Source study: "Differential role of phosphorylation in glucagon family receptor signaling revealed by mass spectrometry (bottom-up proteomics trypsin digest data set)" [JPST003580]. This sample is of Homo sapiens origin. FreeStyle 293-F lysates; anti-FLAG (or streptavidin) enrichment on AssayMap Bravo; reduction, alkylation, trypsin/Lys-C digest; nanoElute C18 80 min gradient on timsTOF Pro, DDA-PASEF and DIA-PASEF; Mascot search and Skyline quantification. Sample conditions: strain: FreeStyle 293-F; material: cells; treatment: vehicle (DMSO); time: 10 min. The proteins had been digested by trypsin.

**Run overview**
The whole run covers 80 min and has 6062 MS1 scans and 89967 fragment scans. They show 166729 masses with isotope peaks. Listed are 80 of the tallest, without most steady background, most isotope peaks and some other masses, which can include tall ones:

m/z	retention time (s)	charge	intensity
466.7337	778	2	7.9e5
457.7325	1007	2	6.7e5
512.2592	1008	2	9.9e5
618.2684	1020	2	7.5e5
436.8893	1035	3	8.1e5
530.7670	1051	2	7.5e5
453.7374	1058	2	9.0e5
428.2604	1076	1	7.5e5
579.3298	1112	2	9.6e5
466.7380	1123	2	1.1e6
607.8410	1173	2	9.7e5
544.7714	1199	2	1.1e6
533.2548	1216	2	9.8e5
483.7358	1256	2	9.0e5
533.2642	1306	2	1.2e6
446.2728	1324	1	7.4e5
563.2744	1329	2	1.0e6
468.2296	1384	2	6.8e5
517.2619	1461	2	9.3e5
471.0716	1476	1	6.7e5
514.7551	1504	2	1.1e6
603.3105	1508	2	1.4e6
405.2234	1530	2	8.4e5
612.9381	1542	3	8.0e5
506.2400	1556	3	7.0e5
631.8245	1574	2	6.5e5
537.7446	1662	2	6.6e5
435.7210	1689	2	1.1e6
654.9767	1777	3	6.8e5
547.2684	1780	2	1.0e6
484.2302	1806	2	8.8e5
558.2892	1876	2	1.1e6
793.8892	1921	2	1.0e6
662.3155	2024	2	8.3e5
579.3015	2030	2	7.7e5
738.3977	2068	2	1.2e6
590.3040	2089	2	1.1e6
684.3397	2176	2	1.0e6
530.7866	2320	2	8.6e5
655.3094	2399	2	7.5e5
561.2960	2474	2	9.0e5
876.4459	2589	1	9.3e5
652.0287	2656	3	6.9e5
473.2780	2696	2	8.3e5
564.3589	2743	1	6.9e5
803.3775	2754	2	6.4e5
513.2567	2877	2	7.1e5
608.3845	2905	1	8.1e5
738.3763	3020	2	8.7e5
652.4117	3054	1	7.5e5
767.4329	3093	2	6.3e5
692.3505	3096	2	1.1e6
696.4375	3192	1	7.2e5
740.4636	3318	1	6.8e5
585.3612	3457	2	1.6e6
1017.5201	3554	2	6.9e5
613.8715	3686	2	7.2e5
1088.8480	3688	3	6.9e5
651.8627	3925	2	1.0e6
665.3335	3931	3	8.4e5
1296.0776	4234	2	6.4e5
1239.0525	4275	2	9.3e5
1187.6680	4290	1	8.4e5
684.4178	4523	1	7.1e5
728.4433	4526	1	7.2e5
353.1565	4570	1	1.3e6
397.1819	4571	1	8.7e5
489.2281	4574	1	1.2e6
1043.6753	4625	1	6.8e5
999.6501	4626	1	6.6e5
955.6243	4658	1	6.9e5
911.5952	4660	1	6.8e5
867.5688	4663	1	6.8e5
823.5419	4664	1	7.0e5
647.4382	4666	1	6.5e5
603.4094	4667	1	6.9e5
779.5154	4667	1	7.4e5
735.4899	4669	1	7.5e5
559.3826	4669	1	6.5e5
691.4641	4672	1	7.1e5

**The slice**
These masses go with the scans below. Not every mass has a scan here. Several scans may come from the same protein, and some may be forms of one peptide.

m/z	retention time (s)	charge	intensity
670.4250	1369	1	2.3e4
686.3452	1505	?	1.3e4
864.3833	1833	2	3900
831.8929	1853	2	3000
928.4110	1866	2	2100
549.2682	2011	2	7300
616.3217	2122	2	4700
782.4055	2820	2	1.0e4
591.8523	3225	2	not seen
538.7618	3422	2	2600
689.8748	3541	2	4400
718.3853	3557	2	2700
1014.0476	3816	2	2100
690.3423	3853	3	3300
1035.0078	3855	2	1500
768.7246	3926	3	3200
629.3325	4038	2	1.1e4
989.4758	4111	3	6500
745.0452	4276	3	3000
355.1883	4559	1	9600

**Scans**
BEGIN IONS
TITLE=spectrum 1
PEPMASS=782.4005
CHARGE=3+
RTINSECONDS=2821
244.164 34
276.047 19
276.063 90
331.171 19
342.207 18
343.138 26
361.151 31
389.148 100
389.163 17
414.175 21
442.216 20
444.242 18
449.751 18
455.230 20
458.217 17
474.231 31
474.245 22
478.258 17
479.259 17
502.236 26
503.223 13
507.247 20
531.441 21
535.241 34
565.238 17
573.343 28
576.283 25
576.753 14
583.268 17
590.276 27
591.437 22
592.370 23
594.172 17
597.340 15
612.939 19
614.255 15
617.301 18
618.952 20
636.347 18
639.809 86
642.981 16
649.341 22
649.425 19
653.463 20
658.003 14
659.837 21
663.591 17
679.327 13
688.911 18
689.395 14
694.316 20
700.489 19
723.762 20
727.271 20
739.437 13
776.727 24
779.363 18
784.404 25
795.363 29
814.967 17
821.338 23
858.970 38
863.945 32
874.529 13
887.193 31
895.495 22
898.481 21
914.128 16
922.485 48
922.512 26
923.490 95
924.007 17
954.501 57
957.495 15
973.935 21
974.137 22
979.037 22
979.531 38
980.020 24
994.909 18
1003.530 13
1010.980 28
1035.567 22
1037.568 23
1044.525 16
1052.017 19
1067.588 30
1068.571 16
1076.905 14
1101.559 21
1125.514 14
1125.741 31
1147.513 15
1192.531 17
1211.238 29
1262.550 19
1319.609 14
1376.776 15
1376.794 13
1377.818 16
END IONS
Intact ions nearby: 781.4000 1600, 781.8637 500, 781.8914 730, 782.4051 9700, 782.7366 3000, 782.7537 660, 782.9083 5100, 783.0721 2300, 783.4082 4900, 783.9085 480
Identified fragments: 389.148 b3; 276.063 b2; 639.809 b11++; 954.501 y9; 922.485 y17++; 979.531 y18++ 13C; 244.164 y2; 361.151 a3; 1067.588 y10; 590.276 b10++; 502.236 b4; 776.727 p-NH3+++; 1035.567 y19++; 979.037 y18++; 688.911 y13++; 1376.794 y13
Top hit: C[+57.0215]DLIESNHPIVLGPNNTNLPK
Match confidence: 85%
Not ruled out: other (15%)
Source protein: Importin-5 (IPO5, O00410)

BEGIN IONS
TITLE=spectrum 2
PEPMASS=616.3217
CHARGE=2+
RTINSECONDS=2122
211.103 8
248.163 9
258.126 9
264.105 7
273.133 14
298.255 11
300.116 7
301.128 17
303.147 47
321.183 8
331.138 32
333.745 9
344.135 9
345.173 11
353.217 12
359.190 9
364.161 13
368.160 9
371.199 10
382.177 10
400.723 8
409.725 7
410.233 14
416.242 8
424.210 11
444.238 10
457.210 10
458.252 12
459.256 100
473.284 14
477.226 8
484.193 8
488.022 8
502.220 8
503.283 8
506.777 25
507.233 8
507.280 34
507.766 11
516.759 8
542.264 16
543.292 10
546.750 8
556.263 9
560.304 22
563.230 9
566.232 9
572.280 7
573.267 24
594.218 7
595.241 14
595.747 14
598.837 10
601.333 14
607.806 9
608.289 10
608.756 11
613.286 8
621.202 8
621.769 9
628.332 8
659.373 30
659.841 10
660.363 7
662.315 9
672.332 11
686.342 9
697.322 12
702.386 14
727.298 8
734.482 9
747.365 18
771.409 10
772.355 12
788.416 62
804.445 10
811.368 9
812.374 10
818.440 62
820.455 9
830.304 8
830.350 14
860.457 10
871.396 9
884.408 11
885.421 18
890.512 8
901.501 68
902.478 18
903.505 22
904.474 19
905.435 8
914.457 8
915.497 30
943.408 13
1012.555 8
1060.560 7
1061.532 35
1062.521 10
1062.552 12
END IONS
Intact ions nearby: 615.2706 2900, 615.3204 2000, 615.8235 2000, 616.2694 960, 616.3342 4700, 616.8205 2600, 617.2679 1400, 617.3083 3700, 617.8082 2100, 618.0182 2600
Identified fragments: 459.256 y4; 901.501 y8; 788.416 y7; 303.147 a2; 1061.532 y9; 659.373 y6; 573.267 b4; 560.304 y5; 345.173 y3-NH3; 672.332 b5; 607.806 p-NH3++; 321.183 y6-H2O++
Top hit: [+57.0215]-LC[+57.0215]IEVTPQSK
Match confidence: 85%
Not ruled out: other (15%)
Source protein: ATP-binding cassette sub-family E member 1 (ABCE1, P61221)

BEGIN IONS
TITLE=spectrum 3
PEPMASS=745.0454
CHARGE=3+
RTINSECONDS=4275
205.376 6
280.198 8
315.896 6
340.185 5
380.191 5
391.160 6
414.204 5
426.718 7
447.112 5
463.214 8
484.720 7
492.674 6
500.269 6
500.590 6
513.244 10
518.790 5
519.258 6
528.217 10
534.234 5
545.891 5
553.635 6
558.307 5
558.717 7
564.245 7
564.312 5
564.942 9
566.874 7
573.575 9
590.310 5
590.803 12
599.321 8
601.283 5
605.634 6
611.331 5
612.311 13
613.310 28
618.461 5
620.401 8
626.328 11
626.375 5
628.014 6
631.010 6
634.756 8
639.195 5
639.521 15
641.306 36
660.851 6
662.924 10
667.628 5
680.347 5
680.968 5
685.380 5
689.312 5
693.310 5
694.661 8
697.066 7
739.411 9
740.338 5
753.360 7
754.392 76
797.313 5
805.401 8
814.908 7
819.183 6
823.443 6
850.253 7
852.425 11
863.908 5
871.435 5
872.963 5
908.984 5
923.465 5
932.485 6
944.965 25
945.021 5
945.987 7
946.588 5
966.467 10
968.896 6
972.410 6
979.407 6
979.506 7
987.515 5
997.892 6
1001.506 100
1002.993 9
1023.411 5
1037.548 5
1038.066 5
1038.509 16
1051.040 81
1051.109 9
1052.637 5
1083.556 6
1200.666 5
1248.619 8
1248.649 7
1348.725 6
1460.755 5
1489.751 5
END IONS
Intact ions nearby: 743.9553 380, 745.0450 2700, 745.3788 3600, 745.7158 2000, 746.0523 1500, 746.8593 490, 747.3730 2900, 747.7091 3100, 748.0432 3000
Identified fragments: 1001.506 b17++; 1051.040 b18++; 754.392 b6; 641.306 b5; 613.310 a5; 944.965 b16++; 528.217 b4; 966.467 b8; 513.244 IHDF internal; 805.401 b14-NH3++; 519.258 b9++; 391.160 b3; 1489.751 b13; 871.435 b15++; 590.310 y10-NH3++; 340.185 PEL internal; 380.191 EHL internal
Top hit: NFEHLIPDAPELIHDFLVN
Match confidence: 99%
Not ruled out: none in contention
Source protein: Coatomer subunit beta (COPB1, P53618)

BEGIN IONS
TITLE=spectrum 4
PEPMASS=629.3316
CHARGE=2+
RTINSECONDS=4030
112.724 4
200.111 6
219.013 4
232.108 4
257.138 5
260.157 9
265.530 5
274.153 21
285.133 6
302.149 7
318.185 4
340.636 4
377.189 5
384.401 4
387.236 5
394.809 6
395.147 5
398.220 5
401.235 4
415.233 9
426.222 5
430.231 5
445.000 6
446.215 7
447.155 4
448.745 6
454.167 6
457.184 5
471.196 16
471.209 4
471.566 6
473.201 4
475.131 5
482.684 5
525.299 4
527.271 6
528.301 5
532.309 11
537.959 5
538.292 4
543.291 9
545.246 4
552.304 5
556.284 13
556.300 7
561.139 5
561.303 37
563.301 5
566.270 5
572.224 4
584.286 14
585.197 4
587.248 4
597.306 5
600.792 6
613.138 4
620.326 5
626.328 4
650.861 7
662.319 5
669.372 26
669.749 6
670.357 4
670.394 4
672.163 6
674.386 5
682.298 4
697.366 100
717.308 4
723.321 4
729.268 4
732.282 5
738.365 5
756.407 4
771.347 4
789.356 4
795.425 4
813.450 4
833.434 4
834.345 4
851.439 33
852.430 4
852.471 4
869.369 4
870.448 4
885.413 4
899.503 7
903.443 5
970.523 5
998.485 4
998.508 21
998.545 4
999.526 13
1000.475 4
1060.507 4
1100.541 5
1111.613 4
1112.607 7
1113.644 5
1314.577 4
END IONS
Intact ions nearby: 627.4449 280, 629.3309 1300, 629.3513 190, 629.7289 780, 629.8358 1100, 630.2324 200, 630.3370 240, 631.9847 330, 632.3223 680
Identified fragments: 697.366 b6; 561.303 y5; 851.439 b8; 669.372 a6; 998.508 b9; 471.196 b4; 584.286 b5; 556.284 a5; 260.157 y2; 415.233 LPGF internal; 302.149 PGF internal; 556.300 b10++; 285.133 b2; 674.386 y6; 426.222 b8++; 566.270 b5-H2O; 620.326 p-H2O++; 257.138 a2; 833.434 b8-H2O
Top hit: HFADLLPGFLQ
Match confidence: 99%
Not ruled out: none in contention
Source protein: Importin-5 (IPO5, O00410)

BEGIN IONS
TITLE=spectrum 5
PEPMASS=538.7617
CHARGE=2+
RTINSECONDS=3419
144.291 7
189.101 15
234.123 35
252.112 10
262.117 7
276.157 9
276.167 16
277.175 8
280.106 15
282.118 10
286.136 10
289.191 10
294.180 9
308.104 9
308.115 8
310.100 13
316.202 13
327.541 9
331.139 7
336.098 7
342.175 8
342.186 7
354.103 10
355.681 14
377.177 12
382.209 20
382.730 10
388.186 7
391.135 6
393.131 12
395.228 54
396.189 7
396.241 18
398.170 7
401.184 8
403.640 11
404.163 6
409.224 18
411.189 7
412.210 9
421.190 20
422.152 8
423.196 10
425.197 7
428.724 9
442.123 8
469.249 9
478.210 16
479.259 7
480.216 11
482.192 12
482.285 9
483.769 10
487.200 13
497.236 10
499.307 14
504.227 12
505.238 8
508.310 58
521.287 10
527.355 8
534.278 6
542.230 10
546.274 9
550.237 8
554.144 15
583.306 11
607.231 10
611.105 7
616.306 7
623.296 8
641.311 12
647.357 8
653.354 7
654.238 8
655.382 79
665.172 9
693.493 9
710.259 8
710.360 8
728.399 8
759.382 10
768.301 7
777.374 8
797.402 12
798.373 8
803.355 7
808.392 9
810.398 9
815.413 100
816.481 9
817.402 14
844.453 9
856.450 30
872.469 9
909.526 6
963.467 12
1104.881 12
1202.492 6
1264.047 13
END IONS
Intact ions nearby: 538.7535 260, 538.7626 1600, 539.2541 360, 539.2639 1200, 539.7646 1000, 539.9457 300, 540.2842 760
Identified fragments: 815.413 y6; 655.382 y5; 508.310 y4; 395.228 y3; 234.123 a2; 421.190 C[+57.0215]FI internal; 276.167 y2-H2O; 797.402 y6-H2O; 294.180 y2; 422.152 b3; 798.373 y6-NH3; 262.117 b2
Top hit: [+57.0215]-GFC[+57.0215]FITFK
Match confidence: 65%
Not ruled out: other (35%)
Source protein: Heterogeneous nuclear ribonucleoprotein D0 (HNRNPD, Q14103), if the peptide is right

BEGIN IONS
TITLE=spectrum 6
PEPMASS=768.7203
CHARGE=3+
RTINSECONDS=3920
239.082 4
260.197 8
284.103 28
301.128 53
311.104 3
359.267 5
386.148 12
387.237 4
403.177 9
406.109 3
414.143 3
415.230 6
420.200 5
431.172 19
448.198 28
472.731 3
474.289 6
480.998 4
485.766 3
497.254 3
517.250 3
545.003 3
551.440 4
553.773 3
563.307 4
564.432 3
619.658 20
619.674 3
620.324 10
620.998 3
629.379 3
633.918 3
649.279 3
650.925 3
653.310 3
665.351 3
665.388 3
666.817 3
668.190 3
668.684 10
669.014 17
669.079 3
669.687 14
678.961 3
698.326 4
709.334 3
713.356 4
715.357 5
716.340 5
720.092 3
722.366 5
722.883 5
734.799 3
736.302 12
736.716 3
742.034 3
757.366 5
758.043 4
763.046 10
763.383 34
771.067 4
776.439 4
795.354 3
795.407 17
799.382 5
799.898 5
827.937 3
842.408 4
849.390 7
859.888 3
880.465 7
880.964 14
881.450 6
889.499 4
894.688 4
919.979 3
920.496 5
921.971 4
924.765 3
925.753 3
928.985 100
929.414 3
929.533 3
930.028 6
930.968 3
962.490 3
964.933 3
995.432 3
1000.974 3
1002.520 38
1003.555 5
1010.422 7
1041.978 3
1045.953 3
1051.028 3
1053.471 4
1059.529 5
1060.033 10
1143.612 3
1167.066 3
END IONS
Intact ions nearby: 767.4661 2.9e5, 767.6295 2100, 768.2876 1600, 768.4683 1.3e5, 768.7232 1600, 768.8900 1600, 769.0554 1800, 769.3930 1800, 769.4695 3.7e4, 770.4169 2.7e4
Identified fragments: 928.985 y16++; 301.128 b2; 1002.520 y17++; 284.103 b2-NH3; 448.198 b3; 619.658 y16+++; 431.172 b3-NH3; 795.407 y13++; 669.014 y17+++ 13C; 880.964 y15++ 13C; 1060.033 y18++ 13C; 668.684 y17+++; 763.046 p-NH3+++; 260.197 y2; 880.465 y15++; 415.230 FPGI internal; 474.289 y4; 420.200 a3; 359.267 y3; 715.357 b6; 1059.529 y18++; 563.307 y9-H2O++; 698.326 b6-NH3; 713.356 y12-NH3++; 1051.028 y18-NH3++; 1143.612 y9; 964.933 b16-NH3++; 919.979 y16-H2O++
Top hit: WNFPGIFGNQQQHYLDVIK
Match confidence: 99%
Not ruled out: none in contention
Source protein: Importin-5 (IPO5, O00410)

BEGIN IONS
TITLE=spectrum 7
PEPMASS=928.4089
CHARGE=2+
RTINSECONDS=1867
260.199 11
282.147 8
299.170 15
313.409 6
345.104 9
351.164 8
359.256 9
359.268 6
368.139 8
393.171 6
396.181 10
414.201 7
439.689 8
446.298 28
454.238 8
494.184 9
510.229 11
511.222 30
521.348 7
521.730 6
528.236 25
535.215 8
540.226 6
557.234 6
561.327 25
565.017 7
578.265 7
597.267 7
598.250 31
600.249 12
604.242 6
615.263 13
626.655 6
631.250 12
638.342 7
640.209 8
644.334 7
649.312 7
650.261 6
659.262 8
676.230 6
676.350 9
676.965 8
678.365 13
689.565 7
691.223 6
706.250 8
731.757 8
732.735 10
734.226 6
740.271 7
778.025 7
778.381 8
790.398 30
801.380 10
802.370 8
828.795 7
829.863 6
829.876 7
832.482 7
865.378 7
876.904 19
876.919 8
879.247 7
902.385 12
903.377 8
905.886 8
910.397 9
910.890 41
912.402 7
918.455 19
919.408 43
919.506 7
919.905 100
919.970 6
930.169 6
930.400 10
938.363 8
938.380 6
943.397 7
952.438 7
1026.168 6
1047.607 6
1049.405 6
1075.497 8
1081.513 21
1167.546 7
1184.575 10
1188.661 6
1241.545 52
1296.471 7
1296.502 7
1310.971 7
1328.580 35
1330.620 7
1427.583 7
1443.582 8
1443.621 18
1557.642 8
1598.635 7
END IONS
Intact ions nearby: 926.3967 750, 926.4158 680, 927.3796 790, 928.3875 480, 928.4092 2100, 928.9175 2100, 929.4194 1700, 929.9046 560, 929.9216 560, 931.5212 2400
Identified fragments: 919.905 p-NH3++; 1241.545 y10; 919.408 p-H2O++; 1328.580 y11; 598.250 b6-NH3; 790.398 y7; 511.222 b5-NH3; 446.298 y4; 561.327 y5; 528.236 b5; 1081.513 y9; 918.455 y8; 1443.621 y12; 299.170 b3; 615.263 b6; 260.199 y2; 510.229 b5-H2O; 396.181 b4-NH3; 676.350 y6; 345.104 NDD internal; 938.363 b8; 1557.642 y13; 282.147 b3-NH3; 597.267 b6-H2O; 1049.405 b9-NH3; 359.268 y3
Top hit: QAVNDSC[+57.0215]YQNDDSVLK
Match confidence: 99%
Not ruled out: none in contention
Source protein: Importin-5 (IPO5, O00410)

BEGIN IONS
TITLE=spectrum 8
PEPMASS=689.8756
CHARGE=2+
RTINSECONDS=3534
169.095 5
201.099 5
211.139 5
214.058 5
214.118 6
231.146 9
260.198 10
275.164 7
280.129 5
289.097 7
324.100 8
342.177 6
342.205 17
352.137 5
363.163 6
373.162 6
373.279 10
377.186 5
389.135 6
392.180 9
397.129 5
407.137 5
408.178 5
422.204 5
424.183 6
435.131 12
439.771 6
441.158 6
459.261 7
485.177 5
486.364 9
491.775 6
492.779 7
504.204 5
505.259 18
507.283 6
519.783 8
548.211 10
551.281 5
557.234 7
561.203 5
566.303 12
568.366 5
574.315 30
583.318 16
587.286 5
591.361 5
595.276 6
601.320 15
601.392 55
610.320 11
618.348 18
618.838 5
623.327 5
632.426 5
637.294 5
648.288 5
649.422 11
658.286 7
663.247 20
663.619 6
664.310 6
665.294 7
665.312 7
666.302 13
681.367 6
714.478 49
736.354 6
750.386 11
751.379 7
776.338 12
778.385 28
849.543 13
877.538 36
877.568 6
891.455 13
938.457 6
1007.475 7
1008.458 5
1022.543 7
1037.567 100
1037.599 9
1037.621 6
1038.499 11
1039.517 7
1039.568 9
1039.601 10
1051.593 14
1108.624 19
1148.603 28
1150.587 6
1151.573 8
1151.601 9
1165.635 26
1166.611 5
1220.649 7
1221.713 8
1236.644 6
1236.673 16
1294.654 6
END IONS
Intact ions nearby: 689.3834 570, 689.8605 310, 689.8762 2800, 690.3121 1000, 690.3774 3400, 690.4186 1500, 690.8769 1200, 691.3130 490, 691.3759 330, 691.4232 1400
Identified fragments: 1037.567 y8; 601.392 y5; 714.478 y6; 877.538 y7; 574.315 y9-H2O++; 1148.603 y9-NH3; 1165.635 y9; 342.205 IDL internal; 1236.673 y10; 583.318 y9++; 610.320 y10-NH3++; 260.198 y2; 373.279 y3; 486.364 y4; 392.180 YID internal; 214.118 b3; 681.367 p-NH3++; 342.177 b4; 618.838 y10++; 485.177 b5-NH3
Top hit: AAAQC[+57.0215]YIDLIIK
Match confidence: 99%
Not ruled out: none in contention
Source protein: Coatomer subunit beta (COPB1, P53618)

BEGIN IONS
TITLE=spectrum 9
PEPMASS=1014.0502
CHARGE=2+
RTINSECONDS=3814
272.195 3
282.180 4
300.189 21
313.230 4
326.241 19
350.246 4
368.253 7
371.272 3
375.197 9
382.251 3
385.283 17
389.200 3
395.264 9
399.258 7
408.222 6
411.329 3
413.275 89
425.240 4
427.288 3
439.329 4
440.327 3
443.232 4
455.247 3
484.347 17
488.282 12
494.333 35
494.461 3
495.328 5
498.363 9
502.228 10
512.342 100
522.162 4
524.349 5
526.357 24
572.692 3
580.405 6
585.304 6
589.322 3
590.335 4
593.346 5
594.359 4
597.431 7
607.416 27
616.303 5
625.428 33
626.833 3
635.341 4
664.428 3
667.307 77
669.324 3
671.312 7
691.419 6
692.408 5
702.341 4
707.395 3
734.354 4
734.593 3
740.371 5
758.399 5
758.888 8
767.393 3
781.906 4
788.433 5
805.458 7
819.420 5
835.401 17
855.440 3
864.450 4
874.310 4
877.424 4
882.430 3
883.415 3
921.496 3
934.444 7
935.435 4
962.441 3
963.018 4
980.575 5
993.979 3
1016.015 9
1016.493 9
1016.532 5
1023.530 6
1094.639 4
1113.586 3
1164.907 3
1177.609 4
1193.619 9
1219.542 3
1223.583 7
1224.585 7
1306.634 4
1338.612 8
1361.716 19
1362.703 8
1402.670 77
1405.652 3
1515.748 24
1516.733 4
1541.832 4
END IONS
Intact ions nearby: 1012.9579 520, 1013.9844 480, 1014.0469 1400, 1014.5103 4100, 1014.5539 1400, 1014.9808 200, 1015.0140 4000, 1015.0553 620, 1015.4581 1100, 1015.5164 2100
Identified fragments: 512.342 b5; 413.275 b4; 1402.670 y12; 494.333 b5-H2O; 625.428 b6; 607.416 b6-H2O; 1515.748 y13; 300.189 b3; 326.241 VLL internal; 385.283 a4; 484.347 a5; 488.282 y4; 375.197 y3; 395.264 b4-H2O; 934.444 y8; 597.431 a6; 819.420 y7; 980.575 b9; 439.329 LLVL internal; 282.180 b3-H2O; 864.450 y15++; 589.322 y5; 855.440 y15-H2O++; 272.195 a3
Top hit: SVLLVLPEELDTETINNK
Match confidence: 99%
Not ruled out: none in contention
Source protein: Serine beta-lactamase-like protein LACTB, mitochondrial (LACTB, P83111)

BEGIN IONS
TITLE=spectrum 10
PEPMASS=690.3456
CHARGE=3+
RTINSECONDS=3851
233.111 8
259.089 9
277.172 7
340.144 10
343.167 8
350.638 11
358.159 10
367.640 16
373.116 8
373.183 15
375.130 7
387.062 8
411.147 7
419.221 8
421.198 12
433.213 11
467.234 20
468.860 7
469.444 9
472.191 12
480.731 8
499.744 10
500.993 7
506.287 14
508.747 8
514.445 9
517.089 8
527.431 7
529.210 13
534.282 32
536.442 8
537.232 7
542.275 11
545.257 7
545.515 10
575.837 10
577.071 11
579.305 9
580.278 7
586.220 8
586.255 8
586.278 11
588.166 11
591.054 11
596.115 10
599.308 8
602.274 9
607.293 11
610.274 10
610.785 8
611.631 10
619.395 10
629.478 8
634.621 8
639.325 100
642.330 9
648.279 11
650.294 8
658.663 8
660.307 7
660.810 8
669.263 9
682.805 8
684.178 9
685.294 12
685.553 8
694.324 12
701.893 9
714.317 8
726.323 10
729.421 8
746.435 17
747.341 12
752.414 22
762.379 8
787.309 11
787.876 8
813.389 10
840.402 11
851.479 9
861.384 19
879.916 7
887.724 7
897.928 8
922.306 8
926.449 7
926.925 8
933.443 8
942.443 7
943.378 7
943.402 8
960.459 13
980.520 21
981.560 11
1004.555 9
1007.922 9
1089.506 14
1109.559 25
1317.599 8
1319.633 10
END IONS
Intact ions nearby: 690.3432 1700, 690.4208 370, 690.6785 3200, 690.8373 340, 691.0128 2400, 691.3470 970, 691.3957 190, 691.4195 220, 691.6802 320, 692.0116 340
Identified fragments: 639.325 y5; 534.282 LPHW internal; 1109.559 y9; 752.414 y6; 980.520 y8; 861.384 b7; 1089.506 b9; 960.459 b8; 421.198 PHW internal; 747.341 b6; 685.294 PDC[+57.0215]VNV internal; 542.275 y4; 648.279 b5; 840.402 y14-NH3++; 358.159 VEE internal; 851.479 y7; 373.116 PDC[+57.0215] internal; 650.294 b11-H2O++; 480.731 b8++; 1317.599 b11; 375.130 DC[+57.0215]V internal; 545.257 b9++; 942.443 b8-H2O
Top hit: FKPDC[+57.0215]VNVEEVLPHWLS
Match confidence: 99%
Not ruled out: none in contention
Source protein: Importin-5 (IPO5, O00410)

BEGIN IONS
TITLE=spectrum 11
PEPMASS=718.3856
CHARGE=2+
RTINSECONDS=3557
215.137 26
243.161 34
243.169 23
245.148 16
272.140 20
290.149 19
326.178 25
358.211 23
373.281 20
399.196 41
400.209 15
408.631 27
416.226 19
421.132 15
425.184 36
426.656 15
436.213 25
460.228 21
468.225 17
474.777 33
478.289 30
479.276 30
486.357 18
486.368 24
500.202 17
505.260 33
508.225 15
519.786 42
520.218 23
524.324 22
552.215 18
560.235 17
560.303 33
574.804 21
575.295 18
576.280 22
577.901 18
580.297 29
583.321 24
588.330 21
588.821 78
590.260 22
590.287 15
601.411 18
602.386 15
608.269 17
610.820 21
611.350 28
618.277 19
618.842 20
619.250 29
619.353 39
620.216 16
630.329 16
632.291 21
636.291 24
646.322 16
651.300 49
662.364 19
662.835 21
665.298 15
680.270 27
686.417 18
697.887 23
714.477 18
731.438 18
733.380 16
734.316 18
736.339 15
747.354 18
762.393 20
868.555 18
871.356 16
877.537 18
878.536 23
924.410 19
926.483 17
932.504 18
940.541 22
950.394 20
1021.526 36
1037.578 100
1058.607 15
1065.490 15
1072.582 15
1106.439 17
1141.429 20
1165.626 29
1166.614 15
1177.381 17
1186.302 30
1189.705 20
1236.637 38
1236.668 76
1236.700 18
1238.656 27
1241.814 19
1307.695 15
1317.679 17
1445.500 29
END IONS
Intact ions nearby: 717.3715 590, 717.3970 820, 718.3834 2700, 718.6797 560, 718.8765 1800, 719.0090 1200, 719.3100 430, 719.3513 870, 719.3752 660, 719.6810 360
Relative to scan 8, this peptide measures about 57.02 Da heavier. The peaks in common include scan 8's y4, y6, y7, y8, y9, y9++, y10 and y10++. Moved by the same mass: scan 8's b4 to 399.196.
Identified fragments: 1037.578 y8; 1236.668 y10; 399.196 b4; 1165.626 y9; 583.321 y9++; 486.368 y4; 243.169 y2-NH3; 574.804 y9-NH3++; 618.842 y10++; 950.394 b8; 373.281 y3; 877.537 y7; 714.477 y6; 1307.695 y11
Top hit: [+57.0215]-AAAQC[+57.0215]YIDLIIK
Match confidence: 90%
Not ruled out: none in contention
Source protein: Coatomer subunit beta (COPB1, P53618)

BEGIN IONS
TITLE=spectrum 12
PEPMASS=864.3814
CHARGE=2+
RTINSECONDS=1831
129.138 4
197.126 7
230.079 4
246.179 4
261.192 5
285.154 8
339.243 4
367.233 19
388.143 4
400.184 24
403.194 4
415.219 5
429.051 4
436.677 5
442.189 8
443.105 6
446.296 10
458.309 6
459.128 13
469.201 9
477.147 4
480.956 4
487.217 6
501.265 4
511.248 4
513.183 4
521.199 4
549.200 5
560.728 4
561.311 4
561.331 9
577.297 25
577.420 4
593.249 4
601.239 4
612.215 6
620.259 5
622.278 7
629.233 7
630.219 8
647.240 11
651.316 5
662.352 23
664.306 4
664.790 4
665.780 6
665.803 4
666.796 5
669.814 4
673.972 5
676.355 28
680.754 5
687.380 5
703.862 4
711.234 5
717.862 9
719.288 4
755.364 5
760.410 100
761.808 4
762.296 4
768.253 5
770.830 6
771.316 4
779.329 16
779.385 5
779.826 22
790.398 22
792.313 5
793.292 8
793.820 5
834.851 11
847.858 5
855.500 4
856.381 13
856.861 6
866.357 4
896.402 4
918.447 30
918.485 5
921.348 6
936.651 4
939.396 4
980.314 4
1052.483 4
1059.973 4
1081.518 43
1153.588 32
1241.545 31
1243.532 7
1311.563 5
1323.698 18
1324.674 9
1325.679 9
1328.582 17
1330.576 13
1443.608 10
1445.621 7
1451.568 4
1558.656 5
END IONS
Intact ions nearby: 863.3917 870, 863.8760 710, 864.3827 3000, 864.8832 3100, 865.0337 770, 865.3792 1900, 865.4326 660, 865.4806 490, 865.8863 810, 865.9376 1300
Relative to scan 7, this peptide measures about 128.06 Da lighter. Recurring here: that scan's y5, y6, y7, y8, y9, y10, y11 and y12. Shifted by that mass: scan 7's b5 to 400.184 (b4 here), b6 to 487.217 (b5 here).
Identified fragments: 1081.518 y9; 1241.545 y10; 918.447 y8; 676.355 y6; 400.184 b4; 779.826 y13++ 13C; 790.398 y7; 1328.582 y11; 779.329 y13++; 647.240 b6; 446.296 y4; 1443.608 y12; 469.201 b5-H2O; 561.331 y5; 285.154 b3; 793.292 b7-NH3; 630.219 b6-NH3; 629.233 b6-H2O; 487.217 b5; 770.830 y13-NH3++; 921.348 b8-NH3; 792.313 b7-H2O; 415.219 DSVL internal; 1311.563 y11-NH3; 521.199 YQND internal; 664.790 y11++
Top hit: AVNDSC[+57.0215]YQNDDSVLK
Match confidence: 99%
Not ruled out: none in contention
Source protein: Importin-5 (IPO5, O00410)

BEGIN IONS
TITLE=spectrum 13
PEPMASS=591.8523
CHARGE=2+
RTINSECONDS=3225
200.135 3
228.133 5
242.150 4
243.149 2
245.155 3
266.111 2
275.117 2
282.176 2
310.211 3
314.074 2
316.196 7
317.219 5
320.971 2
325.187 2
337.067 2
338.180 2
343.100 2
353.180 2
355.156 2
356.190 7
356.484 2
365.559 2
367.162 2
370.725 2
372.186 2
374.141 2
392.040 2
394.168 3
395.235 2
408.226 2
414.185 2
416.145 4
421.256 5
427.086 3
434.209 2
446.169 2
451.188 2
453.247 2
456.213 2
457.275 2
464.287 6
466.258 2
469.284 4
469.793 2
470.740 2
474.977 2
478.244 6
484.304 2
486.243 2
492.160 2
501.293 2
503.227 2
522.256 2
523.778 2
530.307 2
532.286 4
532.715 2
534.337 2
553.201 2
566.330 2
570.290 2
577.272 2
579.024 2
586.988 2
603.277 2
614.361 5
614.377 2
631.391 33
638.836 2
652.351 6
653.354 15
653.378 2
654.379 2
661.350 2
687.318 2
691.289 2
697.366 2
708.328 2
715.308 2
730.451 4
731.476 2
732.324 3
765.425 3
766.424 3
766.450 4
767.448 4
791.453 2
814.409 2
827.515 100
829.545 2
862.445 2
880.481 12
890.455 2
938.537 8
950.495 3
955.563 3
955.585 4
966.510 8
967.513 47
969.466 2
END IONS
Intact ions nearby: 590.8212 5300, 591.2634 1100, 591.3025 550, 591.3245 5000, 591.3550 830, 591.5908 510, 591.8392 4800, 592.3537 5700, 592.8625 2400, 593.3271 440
Identified fragments: 827.515 y7; 631.391 y5; 938.537 y8-NH3; 356.190 b4; 316.196 y5++; 228.133 b3; 614.361 y5-NH3; 421.256 y3; 730.451 y6; 310.211 VPI internal; 955.563 y8; 534.337 y4; 325.187 QPV internal; 338.180 b4-H2O; 453.247 b5; 457.275 PIVF internal
Top hit: GGLQPVPIVFR
Match confidence: 99%
Not ruled out: none in contention
Source protein: Pyruvate dehydrogenase E1 component subunit beta, mitochondrial (PDHB, P11177)

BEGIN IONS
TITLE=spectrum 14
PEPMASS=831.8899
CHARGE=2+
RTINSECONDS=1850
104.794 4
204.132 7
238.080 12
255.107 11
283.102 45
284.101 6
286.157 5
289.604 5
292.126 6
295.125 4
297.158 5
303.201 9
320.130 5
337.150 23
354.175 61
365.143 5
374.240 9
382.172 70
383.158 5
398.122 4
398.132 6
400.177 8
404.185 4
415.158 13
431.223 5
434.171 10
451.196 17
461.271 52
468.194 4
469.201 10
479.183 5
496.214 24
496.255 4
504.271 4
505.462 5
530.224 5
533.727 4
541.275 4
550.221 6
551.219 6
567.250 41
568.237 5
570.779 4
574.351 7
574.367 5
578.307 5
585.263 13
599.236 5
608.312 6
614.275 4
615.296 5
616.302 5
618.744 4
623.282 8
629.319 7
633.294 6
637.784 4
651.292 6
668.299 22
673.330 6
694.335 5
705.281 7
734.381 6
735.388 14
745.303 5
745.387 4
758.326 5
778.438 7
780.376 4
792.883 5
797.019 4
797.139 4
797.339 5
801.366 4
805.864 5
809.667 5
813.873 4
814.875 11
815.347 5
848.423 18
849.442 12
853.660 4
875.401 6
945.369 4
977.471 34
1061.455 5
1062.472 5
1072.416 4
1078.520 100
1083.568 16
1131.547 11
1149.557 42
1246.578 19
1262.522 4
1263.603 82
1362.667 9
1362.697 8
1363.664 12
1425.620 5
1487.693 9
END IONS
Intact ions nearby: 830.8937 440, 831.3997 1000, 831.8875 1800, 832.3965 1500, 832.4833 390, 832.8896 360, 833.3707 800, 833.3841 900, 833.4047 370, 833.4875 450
Identified fragments: 1078.520 y10; 1263.603 y12; 382.172 b3-H2O; 461.271 y5; 283.102 b2-H2O; 1149.557 y11; 567.250 b5-H2O; 977.471 y9; 496.214 b4-H2O; 668.299 b6-H2O; 1246.578 y12-NH3; 848.423 y8; 585.263 b5; 1363.664 y13 13C; 1131.547 y11-H2O; 374.240 y4; 1362.667 y13; 303.201 y3; 400.177 b3; 574.351 y6; 204.132 y2; 734.381 y7; 673.330 y13-NH3++; 568.237 b5-NH3; 815.347 b7; 383.158 b3-NH3; 797.339 b7-H2O; 1072.416 b9-NH3
Top hit: E[+57.0215]NVNATENC[+57.0215]ISAVGK
Match confidence: 45%
Not ruled out: [+57.0215]-ENVNATENC[+57.0215]ISAVGK (5%); other (50%)
Localization is not certain.
Source protein: Importin-5 (IPO5, O00410), if the peptide is right

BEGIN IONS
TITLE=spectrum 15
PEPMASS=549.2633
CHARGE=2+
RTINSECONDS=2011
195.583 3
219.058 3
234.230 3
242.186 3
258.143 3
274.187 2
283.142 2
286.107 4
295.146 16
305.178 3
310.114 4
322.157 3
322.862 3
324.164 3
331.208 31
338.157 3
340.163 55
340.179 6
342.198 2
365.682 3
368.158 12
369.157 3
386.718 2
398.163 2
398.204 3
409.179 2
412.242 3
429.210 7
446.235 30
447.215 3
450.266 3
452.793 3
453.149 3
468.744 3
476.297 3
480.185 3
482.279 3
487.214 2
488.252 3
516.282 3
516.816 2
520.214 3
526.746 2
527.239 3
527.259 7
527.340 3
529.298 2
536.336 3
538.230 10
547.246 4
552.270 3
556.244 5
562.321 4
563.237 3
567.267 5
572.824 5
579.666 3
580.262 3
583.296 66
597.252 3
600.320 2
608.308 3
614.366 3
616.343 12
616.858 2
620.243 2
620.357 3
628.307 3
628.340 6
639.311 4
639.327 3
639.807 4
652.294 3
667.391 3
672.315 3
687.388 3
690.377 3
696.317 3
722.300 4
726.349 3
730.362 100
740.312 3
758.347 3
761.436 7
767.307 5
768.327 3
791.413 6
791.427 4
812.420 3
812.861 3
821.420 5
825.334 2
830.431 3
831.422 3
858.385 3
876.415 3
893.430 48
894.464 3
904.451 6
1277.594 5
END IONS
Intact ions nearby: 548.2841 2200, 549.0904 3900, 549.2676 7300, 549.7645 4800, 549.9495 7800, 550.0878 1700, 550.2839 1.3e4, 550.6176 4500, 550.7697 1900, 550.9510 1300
Identified fragments: 730.362 y6; 583.296 y5; 340.163 a2; 893.430 y7; 331.208 y3; 446.235 y4; 368.158 b2; 429.210 y4-NH3; 767.307 b5; 310.114 HDG internal; 365.682 y6++; 447.215 y7++; 652.294 b4; 274.187 y2; 283.142 y5-H2O++; 409.179 HDGV internal
Top hit: [+57.0215]-FYFHDGVR
Match confidence: 80%
Not ruled out: other (20%)
Source protein: Importin-5 (IPO5, O00410), if the peptide is right

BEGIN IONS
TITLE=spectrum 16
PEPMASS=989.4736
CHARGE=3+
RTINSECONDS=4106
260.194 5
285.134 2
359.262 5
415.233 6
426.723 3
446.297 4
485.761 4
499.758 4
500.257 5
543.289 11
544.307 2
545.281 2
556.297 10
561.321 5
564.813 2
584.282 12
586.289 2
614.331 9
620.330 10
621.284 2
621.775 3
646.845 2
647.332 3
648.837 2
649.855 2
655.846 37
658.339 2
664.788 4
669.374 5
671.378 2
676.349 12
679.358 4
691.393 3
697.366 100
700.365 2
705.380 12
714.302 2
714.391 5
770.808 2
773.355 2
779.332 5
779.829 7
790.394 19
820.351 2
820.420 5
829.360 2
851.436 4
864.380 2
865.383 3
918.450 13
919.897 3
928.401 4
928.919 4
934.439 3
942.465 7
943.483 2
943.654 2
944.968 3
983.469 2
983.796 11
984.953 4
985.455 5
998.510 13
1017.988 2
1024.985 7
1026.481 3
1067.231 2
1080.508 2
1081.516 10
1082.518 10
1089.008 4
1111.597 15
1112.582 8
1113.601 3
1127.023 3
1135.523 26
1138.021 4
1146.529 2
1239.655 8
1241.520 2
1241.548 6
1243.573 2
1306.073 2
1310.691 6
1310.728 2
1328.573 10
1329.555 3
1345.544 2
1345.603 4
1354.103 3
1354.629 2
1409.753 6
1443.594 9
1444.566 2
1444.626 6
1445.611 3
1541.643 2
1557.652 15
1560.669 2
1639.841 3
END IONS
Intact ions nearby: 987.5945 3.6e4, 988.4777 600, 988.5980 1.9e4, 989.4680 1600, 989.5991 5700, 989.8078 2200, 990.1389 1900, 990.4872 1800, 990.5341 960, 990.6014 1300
Against scan 7, this peptide measures about 1110.60 Da heavier. The peaks in common include scan 7's y6, y7, y8, y9, y10, y11, y12 and y13. Shifted by that mass: that scan's b3 to 1409.753 (b13 here).
Identified fragments: 697.366 b6; 655.846 b12++; 1135.523 y20++; 790.394 y7; 1111.597 b10; 1557.652 y13; 918.450 y8; 998.510 b9; 676.349 y6; 705.380 b13++; 584.282 b5; 543.289 PGFLQ internal; 983.796 p-NH3+++; 1328.573 y11; 620.330 b11++; 556.297 b10++; 1082.518 y9 13C; 1081.516 y9; 614.331 PGFLQA internal; 1443.594 y12; 1239.655 b11; 779.829 y13++ 13C; 1024.985 b18++; 415.233 LPGF internal; 1409.753 b13; 1241.548 y10; 1310.691 b12; 779.332 y13++; 985.455 y17++ 13C; 260.194 y2; 669.374 a6; 561.321 y5; 359.262 y3; 928.401 y16++; 1089.008 b19++; 499.758 b9++; 446.297 y4; 679.358 b6-H2O; 664.788 y11++; 984.953 y17++; 851.436 b8; 1345.603 b24-NH3++; 1127.023 y20-NH3++; 647.332 b12-NH3++; 1354.103 b24++; 919.897 y16-NH3++; 934.439 b17-H2O++; 1080.508 b19-NH3++; 770.808 y13-NH3++; 983.469 p-H2O+++; 646.845 b12-H2O++; 820.351 y14-NH3++; 285.134 b2; 621.284 y10++; 773.355 y7-NH3; 658.339 y6-H2O; 864.380 y15++
Top hit: HFADLLPGFLQAVNDSC[+57.0215]YQNDDSVLK
Match confidence: 99%
Not ruled out: none in contention
Source protein: Importin-5 (IPO5, O00410)

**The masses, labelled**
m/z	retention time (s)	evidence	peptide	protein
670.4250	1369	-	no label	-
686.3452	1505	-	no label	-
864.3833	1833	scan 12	AVNDSC[+57.0215]YQNDDSVLK	IPO5
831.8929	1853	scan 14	E[+57.0215]NVNATENC[+57.0215]ISAVGK (only a guess)	IPO5, if the peptide is right
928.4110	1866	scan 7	QAVNDSC[+57.0215]YQNDDSVLK	IPO5
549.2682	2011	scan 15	[+57.0215]-FYFHDGVR (uncertain)	IPO5, if the peptide is right
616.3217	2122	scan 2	[+57.0215]-LC[+57.0215]IEVTPQSK	ABCE1
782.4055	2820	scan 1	C[+57.0215]DLIESNHPIVLGPNNTNLPK	IPO5
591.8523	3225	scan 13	GGLQPVPIVFR	PDHB
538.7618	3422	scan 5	[+57.0215]-GFC[+57.0215]FITFK (uncertain)	HNRNPD, if the peptide is right
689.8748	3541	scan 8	AAAQC[+57.0215]YIDLIIK	COPB1
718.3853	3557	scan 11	[+57.0215]-AAAQC[+57.0215]YIDLIIK	COPB1
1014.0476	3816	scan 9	SVLLVLPEELDTETINNK	LACTB
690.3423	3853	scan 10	FKPDC[+57.0215]VNVEEVLPHWLS	IPO5
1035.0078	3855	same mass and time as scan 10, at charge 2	FKPDC[+57.0215]VNVEEVLPHWLS	IPO5
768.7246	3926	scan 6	WNFPGIFGNQQQHYLDVIK	IPO5
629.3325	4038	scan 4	HFADLLPGFLQ	IPO5
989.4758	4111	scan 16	HFADLLPGFLQAVNDSC[+57.0215]YQNDDSVLK	IPO5
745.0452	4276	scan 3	NFEHLIPDAPELIHDFLVN	COPB1
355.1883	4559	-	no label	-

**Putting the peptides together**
- Scans 1, 4, 6, 7, 10, 12 and 16: 7 peptides of Importin-5 (IPO5, O00410). These scans cover residues 156-174, 213-238, 982-998 and 1017-1037 of its 1097 residues. Scans 14 and 15 may belong here too.
- Scans 3, 8 and 11: 2 peptides of Coatomer subunit beta (COPB1, P53618). These scans cover residues 165-183 and 280-291 of its 953 residues.